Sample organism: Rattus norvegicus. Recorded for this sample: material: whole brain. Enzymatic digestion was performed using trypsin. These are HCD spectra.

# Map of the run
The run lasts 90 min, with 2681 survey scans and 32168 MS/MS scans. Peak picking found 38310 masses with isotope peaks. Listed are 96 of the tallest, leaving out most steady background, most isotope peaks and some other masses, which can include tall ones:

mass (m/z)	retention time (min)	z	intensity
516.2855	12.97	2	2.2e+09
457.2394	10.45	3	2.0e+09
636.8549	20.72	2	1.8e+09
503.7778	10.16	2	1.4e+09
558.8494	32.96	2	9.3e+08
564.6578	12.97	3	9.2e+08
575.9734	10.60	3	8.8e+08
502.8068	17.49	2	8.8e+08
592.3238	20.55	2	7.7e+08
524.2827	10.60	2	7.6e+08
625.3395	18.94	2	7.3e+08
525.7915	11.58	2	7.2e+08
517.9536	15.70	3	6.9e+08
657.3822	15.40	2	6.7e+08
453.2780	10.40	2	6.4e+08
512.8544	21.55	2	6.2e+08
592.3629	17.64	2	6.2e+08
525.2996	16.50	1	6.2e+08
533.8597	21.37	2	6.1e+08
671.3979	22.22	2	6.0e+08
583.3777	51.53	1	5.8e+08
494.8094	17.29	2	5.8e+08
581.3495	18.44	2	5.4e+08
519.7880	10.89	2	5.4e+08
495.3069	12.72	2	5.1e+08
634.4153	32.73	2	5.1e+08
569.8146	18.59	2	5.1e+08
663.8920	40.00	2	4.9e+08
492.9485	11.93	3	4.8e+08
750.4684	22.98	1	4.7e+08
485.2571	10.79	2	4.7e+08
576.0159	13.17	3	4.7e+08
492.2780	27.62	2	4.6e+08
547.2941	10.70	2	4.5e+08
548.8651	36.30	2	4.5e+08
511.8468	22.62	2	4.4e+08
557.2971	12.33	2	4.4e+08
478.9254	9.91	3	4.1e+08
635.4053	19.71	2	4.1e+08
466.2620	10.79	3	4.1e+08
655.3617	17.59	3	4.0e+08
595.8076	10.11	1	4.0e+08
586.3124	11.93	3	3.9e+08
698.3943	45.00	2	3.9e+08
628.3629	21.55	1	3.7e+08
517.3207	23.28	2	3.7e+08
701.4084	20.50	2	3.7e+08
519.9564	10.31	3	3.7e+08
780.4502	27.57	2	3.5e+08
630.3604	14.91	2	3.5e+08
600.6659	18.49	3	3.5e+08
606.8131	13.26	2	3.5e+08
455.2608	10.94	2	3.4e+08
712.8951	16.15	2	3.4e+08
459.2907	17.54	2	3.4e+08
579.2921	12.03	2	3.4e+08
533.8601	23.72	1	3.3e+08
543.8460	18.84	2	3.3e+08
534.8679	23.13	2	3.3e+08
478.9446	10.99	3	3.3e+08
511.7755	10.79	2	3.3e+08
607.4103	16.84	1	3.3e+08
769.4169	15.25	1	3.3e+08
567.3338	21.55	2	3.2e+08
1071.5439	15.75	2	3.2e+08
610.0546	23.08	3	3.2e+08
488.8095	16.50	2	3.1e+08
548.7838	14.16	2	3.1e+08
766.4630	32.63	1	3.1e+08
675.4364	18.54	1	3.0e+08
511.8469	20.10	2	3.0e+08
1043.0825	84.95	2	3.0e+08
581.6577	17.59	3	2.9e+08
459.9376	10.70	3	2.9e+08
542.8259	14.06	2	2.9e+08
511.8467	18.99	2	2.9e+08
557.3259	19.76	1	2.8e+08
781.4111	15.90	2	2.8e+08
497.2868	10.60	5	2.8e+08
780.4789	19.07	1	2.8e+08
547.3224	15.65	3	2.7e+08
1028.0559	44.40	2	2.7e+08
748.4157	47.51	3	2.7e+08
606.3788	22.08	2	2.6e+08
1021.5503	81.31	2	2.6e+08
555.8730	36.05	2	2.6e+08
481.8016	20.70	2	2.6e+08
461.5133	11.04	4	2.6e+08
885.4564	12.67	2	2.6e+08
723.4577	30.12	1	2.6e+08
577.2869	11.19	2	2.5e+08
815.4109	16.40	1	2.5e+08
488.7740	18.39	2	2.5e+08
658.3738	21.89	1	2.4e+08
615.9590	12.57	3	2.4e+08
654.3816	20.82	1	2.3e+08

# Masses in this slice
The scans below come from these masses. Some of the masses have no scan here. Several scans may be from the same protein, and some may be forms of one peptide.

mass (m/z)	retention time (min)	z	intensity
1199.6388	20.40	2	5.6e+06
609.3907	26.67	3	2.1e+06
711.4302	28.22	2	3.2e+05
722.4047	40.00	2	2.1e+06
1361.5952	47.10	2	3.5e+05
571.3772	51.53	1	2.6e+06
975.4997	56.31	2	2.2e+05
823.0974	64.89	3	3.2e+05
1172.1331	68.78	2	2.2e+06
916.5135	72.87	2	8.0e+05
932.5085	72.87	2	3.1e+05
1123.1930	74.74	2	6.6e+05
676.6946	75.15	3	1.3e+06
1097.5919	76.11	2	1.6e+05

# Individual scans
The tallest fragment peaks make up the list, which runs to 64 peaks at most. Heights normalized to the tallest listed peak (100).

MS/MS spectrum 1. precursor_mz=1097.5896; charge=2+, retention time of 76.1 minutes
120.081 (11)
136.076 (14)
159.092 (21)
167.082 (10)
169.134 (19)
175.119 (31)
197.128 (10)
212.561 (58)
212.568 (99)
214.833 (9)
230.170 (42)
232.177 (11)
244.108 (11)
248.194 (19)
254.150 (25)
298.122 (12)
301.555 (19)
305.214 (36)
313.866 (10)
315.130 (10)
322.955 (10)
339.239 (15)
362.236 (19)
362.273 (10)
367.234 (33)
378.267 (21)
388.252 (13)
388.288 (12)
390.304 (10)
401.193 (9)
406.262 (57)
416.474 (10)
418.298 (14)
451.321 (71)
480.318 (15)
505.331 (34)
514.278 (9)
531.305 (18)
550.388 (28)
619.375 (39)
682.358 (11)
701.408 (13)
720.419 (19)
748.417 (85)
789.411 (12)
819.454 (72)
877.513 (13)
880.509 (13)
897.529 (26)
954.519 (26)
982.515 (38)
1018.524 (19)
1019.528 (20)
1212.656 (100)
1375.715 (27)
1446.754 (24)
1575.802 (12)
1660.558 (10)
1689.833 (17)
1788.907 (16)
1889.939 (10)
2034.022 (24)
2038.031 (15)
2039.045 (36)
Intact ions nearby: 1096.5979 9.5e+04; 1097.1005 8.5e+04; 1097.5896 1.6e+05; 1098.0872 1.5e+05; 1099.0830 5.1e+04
Candidate peptides:
- [+304.2071]-TVNEAYPSMPVGIIGWR (99%)
From: Translation initiation factor IF-2, mitochondrial (Mtif2, A0ABZ3NN93)
Matched peaks: 175.119 -> y1 | 531.305 -> y4 | 701.408 -> y6 | 897.529 -> y8 | 1212.656 -> y11 | 1375.715 -> y12 | 1446.754 -> y13 | 1575.802 -> y14 | 1689.833 -> y15 | 1788.907 -> y16 | 406.262 -> b1 | 505.331 -> b2 | 619.375 -> b3 | 748.417 -> b4 | 819.454 -> b5 | 982.515 -> b6 | 401.193 -> y3-NH3 | 514.278 -> y4-NH3 | 880.509 -> y8-NH3 | 378.267 -> a1 | 720.419 -> a4 | 954.519 -> a6 | 169.134 -> PV-CO internal | 197.128 -> PV internal | 244.108 -> GW internal | 254.150 -> PVG internal | 315.130 -> NEA internal | 367.234 -> PVGI internal | 480.318 -> PVGII internal | 136.076 -> immonium Y | 159.092 -> immonium W | 305.214 -> whole tag

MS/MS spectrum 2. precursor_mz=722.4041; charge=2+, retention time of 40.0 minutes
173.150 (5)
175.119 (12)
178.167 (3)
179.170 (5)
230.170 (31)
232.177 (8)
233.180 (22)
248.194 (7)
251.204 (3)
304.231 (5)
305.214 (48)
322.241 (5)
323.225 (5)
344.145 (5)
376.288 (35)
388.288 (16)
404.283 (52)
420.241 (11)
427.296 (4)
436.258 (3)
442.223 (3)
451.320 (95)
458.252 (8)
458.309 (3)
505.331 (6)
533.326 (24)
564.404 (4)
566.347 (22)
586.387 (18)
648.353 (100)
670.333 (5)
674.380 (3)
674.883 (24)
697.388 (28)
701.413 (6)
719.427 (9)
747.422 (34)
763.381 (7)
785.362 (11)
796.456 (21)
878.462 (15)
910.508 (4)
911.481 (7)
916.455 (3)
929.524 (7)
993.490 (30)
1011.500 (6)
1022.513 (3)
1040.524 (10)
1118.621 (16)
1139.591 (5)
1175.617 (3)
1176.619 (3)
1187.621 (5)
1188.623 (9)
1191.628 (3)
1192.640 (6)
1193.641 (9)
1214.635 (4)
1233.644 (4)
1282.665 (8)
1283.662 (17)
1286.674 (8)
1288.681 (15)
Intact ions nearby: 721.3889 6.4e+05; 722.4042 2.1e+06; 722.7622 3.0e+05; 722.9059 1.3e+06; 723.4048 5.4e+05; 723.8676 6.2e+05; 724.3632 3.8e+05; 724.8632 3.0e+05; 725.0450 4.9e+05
Candidate peptides:
- [+304.2071]-VEDVMDK[+304.2071] (98%)
From: Phosphatidylinositol-3,4,5-trisphosphate-dependent Rac exchange factor 2 (Prex2, A0ABK0L6V7)
Matched peaks: 451.320 -> y1 | 566.347 -> y2 | 697.388 -> y3 | 796.456 -> y4 | 911.481 -> y5 | 1040.524 -> y6 | 404.283 -> b1 | 533.326 -> b2 | 648.353 -> b3 | 747.422 -> b4 | 878.462 -> b5 | 993.490 -> b6 | 1022.513 -> y6-H2O | 376.288 -> a1 | 505.331 -> a2 | 719.427 -> a4 | 344.145 -> EDV internal | 305.214 -> whole tag

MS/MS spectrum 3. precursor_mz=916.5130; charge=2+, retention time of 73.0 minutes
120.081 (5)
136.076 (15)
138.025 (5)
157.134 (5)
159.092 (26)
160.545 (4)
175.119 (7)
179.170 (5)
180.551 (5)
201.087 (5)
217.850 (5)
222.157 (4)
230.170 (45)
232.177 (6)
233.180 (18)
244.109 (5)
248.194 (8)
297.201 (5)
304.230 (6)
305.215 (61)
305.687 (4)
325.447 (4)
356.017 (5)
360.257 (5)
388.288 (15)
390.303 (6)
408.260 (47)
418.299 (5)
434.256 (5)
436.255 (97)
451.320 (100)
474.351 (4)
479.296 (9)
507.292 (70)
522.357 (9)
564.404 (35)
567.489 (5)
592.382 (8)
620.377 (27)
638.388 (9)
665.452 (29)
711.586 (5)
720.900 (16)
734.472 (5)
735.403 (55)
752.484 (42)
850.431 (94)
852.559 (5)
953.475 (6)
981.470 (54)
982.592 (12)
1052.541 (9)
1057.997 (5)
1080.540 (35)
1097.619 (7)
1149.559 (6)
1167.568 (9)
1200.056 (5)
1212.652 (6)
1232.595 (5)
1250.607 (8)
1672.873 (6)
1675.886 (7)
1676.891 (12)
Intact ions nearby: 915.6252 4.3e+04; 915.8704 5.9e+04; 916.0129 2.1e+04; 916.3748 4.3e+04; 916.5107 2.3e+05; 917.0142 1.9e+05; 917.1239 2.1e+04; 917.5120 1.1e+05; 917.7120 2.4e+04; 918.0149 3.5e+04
Candidate peptides:
- [+304.2071]-MALDDMVSTLK[+304.2071] (99%)
From: T-complex protein 1 subunit gamma (Cct3, Q6P502)
Matched peaks: 451.320 -> y1 | 564.404 -> y2 | 665.452 -> y3 | 752.484 -> y4 | 982.592 -> y6 | 1097.619 -> y7 | 1212.652 -> y8 | 436.255 -> b1 | 507.292 -> b2 | 620.377 -> b3 | 735.403 -> b4 | 850.431 -> b5 | 981.470 -> b6 | 1080.540 -> b7 | 1167.568 -> b8 | 734.472 -> y4-H2O | 1149.559 -> b8-H2O | 1250.607 -> b9-H2O | 408.260 -> a1 | 479.296 -> a2 | 592.382 -> a3 | 953.475 -> a6 | 1052.541 -> a7 | 305.215 -> whole tag

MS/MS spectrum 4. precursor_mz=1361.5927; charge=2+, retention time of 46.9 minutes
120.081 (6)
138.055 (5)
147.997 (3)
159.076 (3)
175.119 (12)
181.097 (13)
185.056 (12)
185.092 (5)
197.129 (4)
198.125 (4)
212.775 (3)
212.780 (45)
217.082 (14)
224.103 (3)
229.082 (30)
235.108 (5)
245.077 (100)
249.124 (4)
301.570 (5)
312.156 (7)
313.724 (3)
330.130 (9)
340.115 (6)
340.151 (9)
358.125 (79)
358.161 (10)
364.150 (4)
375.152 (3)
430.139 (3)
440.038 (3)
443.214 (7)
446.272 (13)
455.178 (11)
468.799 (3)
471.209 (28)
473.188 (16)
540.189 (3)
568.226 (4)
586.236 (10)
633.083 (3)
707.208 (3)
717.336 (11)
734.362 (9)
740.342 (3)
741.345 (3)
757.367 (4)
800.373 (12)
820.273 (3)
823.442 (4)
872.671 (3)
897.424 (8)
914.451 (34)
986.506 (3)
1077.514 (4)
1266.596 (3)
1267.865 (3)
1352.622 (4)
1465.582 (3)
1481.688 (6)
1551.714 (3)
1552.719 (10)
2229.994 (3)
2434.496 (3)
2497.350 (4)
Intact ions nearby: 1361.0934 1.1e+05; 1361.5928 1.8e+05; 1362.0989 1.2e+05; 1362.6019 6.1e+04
Candidate peptides:
- [+42.0106]-ADEIDFTTGDAGASSTYPM[+15.9949]QC[+57.0215]SALR (90%)
From: a variant or close relative of Eukaryotic translation initiation factor 5A-1 (Eif5a, Q3T1J1)
Matched peaks: 175.119 -> y1 | 446.272 -> y4 | 734.362 -> y6 | 229.082 -> b2 | 358.125 -> b3 | 471.209 -> b4 | 586.236 -> b5 | 717.336 -> y6-NH3 | 914.451 -> y8-CH4SO | 1077.514 -> y9-CH4SO | 1352.622 -> y12-CH4SO | 1551.714 -> y15-CH4SO | 340.115 -> b3-H2O | 568.226 -> b5-H2O | 330.130 -> a3 | 443.214 -> a4 | 340.151 -> DEI-H2O internal | 358.161 -> DEI internal | 364.150 -> DFT internal | 375.152 -> TTGD internal | 473.188 -> DEID internal | 120.081 -> immonium F

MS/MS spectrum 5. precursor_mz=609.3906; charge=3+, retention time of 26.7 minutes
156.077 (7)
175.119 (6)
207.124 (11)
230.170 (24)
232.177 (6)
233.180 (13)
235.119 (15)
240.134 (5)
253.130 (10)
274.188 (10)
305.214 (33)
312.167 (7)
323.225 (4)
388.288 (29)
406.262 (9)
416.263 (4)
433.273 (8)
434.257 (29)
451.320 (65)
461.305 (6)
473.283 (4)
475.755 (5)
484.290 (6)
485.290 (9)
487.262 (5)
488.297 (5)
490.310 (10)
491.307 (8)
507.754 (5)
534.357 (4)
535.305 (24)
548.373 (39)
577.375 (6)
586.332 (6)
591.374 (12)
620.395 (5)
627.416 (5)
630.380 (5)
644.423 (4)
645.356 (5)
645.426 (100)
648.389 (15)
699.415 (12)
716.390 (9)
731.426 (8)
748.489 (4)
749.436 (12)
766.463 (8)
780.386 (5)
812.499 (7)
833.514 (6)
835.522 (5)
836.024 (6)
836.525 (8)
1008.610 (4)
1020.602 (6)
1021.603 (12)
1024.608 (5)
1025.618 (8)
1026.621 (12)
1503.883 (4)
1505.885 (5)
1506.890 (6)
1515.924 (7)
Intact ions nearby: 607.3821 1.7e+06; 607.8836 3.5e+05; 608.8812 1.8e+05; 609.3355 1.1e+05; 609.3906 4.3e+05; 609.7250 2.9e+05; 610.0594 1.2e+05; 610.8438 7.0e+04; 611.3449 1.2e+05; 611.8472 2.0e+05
Candidate peptides:
- [+304.2071]-ETITK[+304.2071]PPK[+304.2071] (99%)
From: Elongation factor-like GTPase 1 (Efl1, A6JCK4)
Matched peaks: 451.320 -> y1 | 548.373 -> y2 | 645.426 -> y3 | 434.257 -> b1 | 535.305 -> b2 | 648.389 -> b3 | 749.436 -> b4 | 591.374 -> b5²⁺ | 627.416 -> y3-H2O | 630.380 -> b3-H2O | 731.426 -> b4-H2O | 406.262 -> a1 | 620.395 -> a3 | 534.357 -> TK[+304.2071] internal | 748.489 -> TITK[+304.2071] internal | 305.214 -> whole tag

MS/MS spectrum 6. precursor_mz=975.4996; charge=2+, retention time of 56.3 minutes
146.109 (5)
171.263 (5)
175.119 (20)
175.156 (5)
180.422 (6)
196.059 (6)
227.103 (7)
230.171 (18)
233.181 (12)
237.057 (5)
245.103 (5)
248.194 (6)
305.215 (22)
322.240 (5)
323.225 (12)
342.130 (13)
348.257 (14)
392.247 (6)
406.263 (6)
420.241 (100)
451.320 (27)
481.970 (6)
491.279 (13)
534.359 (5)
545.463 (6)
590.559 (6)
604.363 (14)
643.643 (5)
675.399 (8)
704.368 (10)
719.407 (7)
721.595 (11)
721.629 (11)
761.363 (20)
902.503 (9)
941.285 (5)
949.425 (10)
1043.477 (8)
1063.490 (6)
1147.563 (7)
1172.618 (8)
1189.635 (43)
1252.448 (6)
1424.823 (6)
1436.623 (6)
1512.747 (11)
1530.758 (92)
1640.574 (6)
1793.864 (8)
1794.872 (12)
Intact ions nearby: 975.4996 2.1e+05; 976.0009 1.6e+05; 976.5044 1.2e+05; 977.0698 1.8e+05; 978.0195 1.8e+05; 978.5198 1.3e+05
Candidate peptides:
- [+304.2071]-DPEDMGVVVSLGTGNR (90%)
From: Double-stranded RNA-specific adenosine deaminase (Adar, P55266)
Matched peaks: 175.119 -> y1 | 704.368 -> y7 | 902.503 -> y9 | 1189.635 -> y12 | 1530.758 -> y15 | 420.241 -> b1 | 761.363 -> b4 | 949.425 -> b6 | 1147.563 -> b8 | 1172.618 -> y12-NH3 | 1512.747 -> y15-H2O | 392.247 -> a1 | 227.103 -> PE internal | 342.130 -> PED internal | 305.215 -> whole tag

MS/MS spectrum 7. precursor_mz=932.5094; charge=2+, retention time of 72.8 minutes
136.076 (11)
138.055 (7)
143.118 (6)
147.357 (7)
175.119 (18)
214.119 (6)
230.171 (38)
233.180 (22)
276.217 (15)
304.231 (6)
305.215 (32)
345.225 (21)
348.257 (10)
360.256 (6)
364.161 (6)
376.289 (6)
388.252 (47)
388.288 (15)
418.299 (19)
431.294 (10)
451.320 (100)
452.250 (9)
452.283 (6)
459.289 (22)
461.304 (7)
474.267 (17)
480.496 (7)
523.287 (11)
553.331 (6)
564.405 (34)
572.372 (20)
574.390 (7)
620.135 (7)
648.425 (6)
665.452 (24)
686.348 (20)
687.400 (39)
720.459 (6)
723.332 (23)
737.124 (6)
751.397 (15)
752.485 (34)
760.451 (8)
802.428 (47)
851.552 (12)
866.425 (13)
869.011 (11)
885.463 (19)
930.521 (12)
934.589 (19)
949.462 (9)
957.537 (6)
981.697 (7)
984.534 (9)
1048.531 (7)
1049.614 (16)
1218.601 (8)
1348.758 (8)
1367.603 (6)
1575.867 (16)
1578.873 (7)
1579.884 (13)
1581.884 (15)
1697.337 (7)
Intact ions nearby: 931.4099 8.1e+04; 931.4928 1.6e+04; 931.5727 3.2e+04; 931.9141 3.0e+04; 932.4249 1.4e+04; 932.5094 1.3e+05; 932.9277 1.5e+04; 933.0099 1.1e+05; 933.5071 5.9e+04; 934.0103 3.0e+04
Relative to scan 3, the neutral mass is about 31.99 Da heavier. Shared peaks include scan 3's y1, y2, y3 and y4.
Candidate peptides:
- [+304.2071]-M[+15.9949]ALDDM[+15.9949]VSTLK[+304.2071] (99%)
From: T-complex protein 1 subunit gamma (Cct3, Q6P502)
Matched peaks: 451.320 -> y1 | 564.405 -> y2 | 665.452 -> y3 | 752.485 -> y4 | 851.552 -> y5 | 452.250 -> b1 | 523.287 -> b2 | 751.397 -> b4 | 866.425 -> b5 | 648.425 -> y3-NH3 | 934.589 -> y6-CH4SO | 1049.614 -> y7-CH4SO | 1348.758 -> y10-CH4SO | 459.289 -> b2-CH4SO | 572.372 -> b3-CH4SO | 687.400 -> b4-CH4SO | 802.428 -> b5-CH4SO | 949.462 -> b6-CH4SO | 1048.531 -> b7-CH4SO | 305.215 -> whole tag

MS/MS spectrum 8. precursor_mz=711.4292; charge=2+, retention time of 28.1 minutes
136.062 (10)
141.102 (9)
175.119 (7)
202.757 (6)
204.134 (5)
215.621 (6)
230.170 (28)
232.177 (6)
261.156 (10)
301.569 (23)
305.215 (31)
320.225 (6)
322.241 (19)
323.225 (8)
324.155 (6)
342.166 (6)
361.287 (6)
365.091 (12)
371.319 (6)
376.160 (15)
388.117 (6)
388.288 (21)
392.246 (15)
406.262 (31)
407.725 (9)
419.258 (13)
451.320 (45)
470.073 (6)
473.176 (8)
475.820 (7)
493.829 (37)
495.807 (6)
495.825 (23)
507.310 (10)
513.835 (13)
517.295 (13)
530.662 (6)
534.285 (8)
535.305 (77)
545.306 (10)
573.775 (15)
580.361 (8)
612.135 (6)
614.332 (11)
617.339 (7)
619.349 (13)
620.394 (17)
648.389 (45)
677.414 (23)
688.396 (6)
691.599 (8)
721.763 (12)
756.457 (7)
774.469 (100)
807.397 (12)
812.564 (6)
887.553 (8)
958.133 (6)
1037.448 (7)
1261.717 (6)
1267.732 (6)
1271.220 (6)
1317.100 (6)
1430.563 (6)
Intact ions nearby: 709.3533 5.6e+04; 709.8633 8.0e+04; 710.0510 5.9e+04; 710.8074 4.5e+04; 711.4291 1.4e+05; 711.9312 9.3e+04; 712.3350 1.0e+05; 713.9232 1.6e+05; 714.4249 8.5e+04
Candidate peptides:
- [+304.2071]-TELPPEK[+304.2071] (98%)
From: Echinoderm microtubule-associated protein-like 4 (Eml4, A0A0G2K2Z0)
Matched peaks: 451.320 -> y1 | 580.361 -> y2 | 677.414 -> y3 | 774.469 -> y4 | 887.553 -> y5 | 406.262 -> b1 | 535.305 -> b2 | 648.389 -> b3 | 756.457 -> y4-H2O | 517.295 -> b2-H2O | 507.310 -> a2 | 620.394 -> a3 | 324.155 -> PPE internal | 305.215 -> whole tag

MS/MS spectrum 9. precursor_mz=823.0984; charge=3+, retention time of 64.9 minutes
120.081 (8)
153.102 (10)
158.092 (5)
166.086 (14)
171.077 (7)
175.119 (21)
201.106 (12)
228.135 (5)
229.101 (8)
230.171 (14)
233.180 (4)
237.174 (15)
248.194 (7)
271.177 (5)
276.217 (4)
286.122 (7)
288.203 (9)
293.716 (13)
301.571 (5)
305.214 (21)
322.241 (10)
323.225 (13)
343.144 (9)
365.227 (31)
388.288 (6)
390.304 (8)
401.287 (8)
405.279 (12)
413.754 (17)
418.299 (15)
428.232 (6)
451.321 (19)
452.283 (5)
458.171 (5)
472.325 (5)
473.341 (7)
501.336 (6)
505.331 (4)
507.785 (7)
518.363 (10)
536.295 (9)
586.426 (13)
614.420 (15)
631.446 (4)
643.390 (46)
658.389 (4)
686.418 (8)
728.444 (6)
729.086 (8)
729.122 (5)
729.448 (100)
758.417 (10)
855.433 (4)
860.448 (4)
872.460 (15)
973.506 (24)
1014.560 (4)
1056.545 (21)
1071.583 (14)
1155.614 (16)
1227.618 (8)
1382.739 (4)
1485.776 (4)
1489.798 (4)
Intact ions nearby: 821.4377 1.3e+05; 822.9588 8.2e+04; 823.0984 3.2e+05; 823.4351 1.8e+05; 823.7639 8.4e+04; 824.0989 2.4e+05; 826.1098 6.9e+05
Candidate peptides:
- [+304.2071]-M[+15.9949]LLDPMGGIVM[+15.9949]TNDGNAILR (40%)
- [+304.2071]-M[+15.9949]LLDPM[+15.9949]GGIVMTNDGNAILR (35%)
- [+304.2071]-MLLDPM[+15.9949]GGIVM[+15.9949]TNDGNAILR (15%)
Localization is not certain.
From: T-complex protein 1 subunit gamma (Cct3, Q6P502)
Matched peaks for the leading candidate: 175.119 -> y1 | 288.203 -> y2 | 401.287 -> y3 | 472.325 -> y4 | 643.390 -> y6 | 758.417 -> y7 | 872.460 -> y8 | 973.506 -> y9 | 158.092 -> y1-NH3 | 271.177 -> y2-NH3 | 855.433 -> y8-NH3 | 1056.545 -> y10-CH4SO | 1155.614 -> y11-CH4SO | 1382.739 -> y14-CH4SO | 501.336 -> b2-CH4SO | 614.420 -> b3-CH4SO | 729.448 -> b4-CH4SO | 1014.560 -> b7-CH4SO | 1071.583 -> b8-CH4SO | 228.135 -> GGI internal | 286.122 -> PMG internal | 343.144 -> PMGG internal | 305.214 -> whole tag

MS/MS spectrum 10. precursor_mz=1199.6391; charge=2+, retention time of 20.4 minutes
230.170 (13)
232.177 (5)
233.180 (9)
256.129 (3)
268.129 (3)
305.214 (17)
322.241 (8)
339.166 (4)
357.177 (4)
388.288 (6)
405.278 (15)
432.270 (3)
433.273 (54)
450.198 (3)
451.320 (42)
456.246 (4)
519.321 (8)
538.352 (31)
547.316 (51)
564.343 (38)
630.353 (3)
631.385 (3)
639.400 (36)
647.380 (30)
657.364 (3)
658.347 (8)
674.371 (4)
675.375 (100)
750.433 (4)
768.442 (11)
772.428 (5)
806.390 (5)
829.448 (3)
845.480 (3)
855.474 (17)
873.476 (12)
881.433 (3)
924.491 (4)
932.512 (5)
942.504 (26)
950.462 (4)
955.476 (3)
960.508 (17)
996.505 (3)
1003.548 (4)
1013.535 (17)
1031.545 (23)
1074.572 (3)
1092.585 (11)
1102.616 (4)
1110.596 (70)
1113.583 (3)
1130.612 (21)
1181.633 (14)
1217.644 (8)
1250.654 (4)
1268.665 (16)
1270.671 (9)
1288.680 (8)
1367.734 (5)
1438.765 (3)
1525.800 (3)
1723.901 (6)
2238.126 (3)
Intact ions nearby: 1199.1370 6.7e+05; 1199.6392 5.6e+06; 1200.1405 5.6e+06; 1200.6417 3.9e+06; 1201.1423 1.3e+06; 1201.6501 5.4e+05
Candidate peptides:
- [+304.2071]-QNQPTSAVSAPASSETSK[+304.2071] (99%)
From: E3 SUMO-protein ligase RanBP2 (Ranbp2, A0A8I5YC36)
Matched peaks: 451.320 -> y1 | 538.352 -> y2 | 639.400 -> y3 | 768.442 -> y4 | 855.474 -> y5 | 942.504 -> y6 | 1013.535 -> y7 | 1110.596 -> y8 | 1181.633 -> y9 | 1268.665 -> y10 | 1367.734 -> y11 | 1438.765 -> y12 | 1525.800 -> y13 | 1723.901 -> y15 | 433.273 -> b1 | 547.316 -> b2 | 675.375 -> b3 | 772.428 -> b4 | 873.476 -> b5 | 960.508 -> b6 | 1031.545 -> b7 | 1130.612 -> b8 | 1217.644 -> b9 | 1288.680 -> b10 | 750.433 -> y4-H2O | 924.491 -> y6-H2O | 1092.585 -> y8-H2O | 1250.654 -> y10-H2O | 657.364 -> b3-H2O | 658.347 -> b3-NH3 | 1113.583 -> b8-NH3 | 1270.671 -> b10-H2O | 405.278 -> a1 | 519.321 -> a2 | 647.380 -> a3 | 845.480 -> a5 | 932.512 -> a6 | 1003.548 -> a7 | 1102.616 -> a8 | 256.129 -> SAP internal | 357.177 -> PTSA internal | 456.246 -> PTSAV internal | 305.214 -> whole tag

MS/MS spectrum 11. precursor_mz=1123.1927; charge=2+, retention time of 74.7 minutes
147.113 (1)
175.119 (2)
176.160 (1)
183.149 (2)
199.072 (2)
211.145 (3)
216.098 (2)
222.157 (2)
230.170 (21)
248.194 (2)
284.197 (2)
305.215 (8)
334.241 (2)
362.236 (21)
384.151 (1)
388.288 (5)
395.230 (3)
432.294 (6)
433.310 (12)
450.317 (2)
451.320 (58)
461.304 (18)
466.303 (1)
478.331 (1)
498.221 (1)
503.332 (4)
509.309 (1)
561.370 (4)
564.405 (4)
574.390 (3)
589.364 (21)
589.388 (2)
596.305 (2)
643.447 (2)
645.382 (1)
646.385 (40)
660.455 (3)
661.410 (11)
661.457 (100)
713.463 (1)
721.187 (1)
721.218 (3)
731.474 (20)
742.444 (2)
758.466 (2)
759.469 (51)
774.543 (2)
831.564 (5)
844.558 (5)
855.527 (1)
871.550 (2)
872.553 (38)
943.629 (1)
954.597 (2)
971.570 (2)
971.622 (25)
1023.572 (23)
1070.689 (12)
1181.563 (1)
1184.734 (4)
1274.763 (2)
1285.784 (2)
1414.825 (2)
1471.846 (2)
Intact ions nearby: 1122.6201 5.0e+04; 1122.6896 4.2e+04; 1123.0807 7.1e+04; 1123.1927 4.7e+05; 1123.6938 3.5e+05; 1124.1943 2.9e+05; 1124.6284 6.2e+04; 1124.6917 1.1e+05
Candidate peptides:
- [+304.2071]-GVQGIIVVNTEGIPIK[+304.2071] (99%)
From: Dynein light chain roadblock-type 1 (Dynlrb1, P62628)
Matched peaks: 451.320 -> y1 | 564.405 -> y2 | 661.457 -> y3 | 774.543 -> y4 | 831.564 -> y5 | 1274.763 -> y9 | 362.236 -> b1 | 461.304 -> b2 | 589.364 -> b3 | 646.385 -> b4 | 759.469 -> b5 | 872.553 -> b6 | 971.622 -> b7 | 1070.689 -> b8 | 1184.734 -> b9 | 1285.784 -> b10 | 1414.825 -> b11 | 1471.846 -> b12 | 643.447 -> y3-H2O | 742.444 -> b5-NH3 | 855.527 -> b6-NH3 | 954.597 -> b7-NH3 | 334.241 -> a1 | 433.310 -> a2 | 561.370 -> a3 | 731.474 -> a5 | 844.558 -> a6 | 943.629 -> a7 | 183.149 -> IP-CO internal | 211.145 -> IP internal | 216.098 -> NT internal | 284.197 -> GII internal | 305.215 -> whole tag

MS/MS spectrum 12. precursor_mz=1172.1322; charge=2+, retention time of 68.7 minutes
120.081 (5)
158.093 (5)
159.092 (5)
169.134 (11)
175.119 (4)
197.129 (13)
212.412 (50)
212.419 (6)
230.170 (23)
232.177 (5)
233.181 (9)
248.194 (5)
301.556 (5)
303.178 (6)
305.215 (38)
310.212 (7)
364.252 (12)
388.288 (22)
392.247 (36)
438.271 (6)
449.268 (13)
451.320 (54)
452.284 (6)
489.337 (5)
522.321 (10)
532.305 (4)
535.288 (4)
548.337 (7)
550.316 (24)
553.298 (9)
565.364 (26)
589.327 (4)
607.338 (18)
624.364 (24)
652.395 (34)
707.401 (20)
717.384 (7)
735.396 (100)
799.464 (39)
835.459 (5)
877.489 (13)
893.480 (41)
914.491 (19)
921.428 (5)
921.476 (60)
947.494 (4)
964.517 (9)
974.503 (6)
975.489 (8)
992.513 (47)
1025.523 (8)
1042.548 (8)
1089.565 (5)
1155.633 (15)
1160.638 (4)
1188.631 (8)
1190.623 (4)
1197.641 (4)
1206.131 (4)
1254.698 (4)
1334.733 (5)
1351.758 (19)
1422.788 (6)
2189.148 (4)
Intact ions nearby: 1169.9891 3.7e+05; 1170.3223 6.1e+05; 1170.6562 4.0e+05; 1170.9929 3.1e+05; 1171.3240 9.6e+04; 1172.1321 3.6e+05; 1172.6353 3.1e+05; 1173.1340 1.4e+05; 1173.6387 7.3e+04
Candidate peptides:
- [+304.2071]-SGTGQWAPVLQDFSNK[+304.2071] (99%)
From: Integrin alpha FG-GAP repeat containing 1 (Itfg1, A6KDC8)
Matched peaks: 451.320 -> y1 | 565.364 -> y2 | 652.395 -> y3 | 799.464 -> y4 | 914.491 -> y5 | 1042.548 -> y6 | 1155.633 -> y7 | 1254.698 -> y8 | 1351.758 -> y9 | 1422.788 -> y10 | 392.247 -> b1 | 449.268 -> b2 | 550.316 -> b3 | 607.338 -> b4 | 735.396 -> b5 | 921.476 -> b6 | 992.513 -> b7 | 1089.565 -> b8 | 1188.631 -> b9 | 548.337 -> y2-NH3 | 1025.523 -> y6-NH3 | 1334.733 -> y9-NH3 | 532.305 -> b3-H2O | 589.327 -> b4-H2O | 717.384 -> b5-H2O | 974.503 -> b7-H2O | 975.489 -> b7-NH3 | 364.252 -> a1 | 522.321 -> a3 | 707.401 -> a5 | 893.480 -> a6 | 964.517 -> a7 | 1160.638 -> a9 | 169.134 -> PV-CO internal | 197.129 -> PV internal | 310.212 -> PVL internal | 438.271 -> PVLQ internal | 553.298 -> PVLQD internal | 120.081 -> immonium F | 159.092 -> immonium W | 305.215 -> whole tag

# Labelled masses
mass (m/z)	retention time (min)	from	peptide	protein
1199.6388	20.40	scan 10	[+304.2071]-QNQPTSAVSAPASSETSK[+304.2071]	Ranbp2
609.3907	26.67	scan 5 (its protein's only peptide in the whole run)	[+304.2071]-ETITK[+304.2071]PPK[+304.2071]	Efl1 (rests on one peptide)
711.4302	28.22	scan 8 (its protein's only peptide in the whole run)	[+304.2071]-TELPPEK[+304.2071]	Eml4 (rests on one peptide)
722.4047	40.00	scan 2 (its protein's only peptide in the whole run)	[+304.2071]-VEDVMDK[+304.2071]	Prex2 (rests on one peptide)
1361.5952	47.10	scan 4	[+42.0106]-ADEIDFTTGDAGASSTYPM[+15.9949]QC[+57.0215]SALR	a variant or close relative of Eif5a
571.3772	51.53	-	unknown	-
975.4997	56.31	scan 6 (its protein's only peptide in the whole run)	[+304.2071]-DPEDMGVVVSLGTGNR	Adar (rests on one peptide)
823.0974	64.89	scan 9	[+304.2071]-M[+15.9949]LLDPMGGIVM[+15.9949]TNDGNAILR (site uncertain)	Cct3
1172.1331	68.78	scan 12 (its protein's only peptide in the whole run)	[+304.2071]-SGTGQWAPVLQDFSNK[+304.2071]	Itfg1 (rests on one peptide)
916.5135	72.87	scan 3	[+304.2071]-MALDDMVSTLK[+304.2071]	Cct3
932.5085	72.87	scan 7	[+304.2071]-M[+15.9949]ALDDM[+15.9949]VSTLK[+304.2071]	Cct3
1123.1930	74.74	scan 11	[+304.2071]-GVQGIIVVNTEGIPIK[+304.2071]	Dynlrb1
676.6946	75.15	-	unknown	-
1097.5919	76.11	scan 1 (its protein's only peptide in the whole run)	[+304.2071]-TVNEAYPSMPVGIIGWR	Mtif2 (rests on one peptide)

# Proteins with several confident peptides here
- Scans 3, 7 and 9: 2 peptides of T-complex protein 1 subunit gamma (Cct3, Q6P502). These scans cover residues 49-68 and 128-138 of its 545 residues.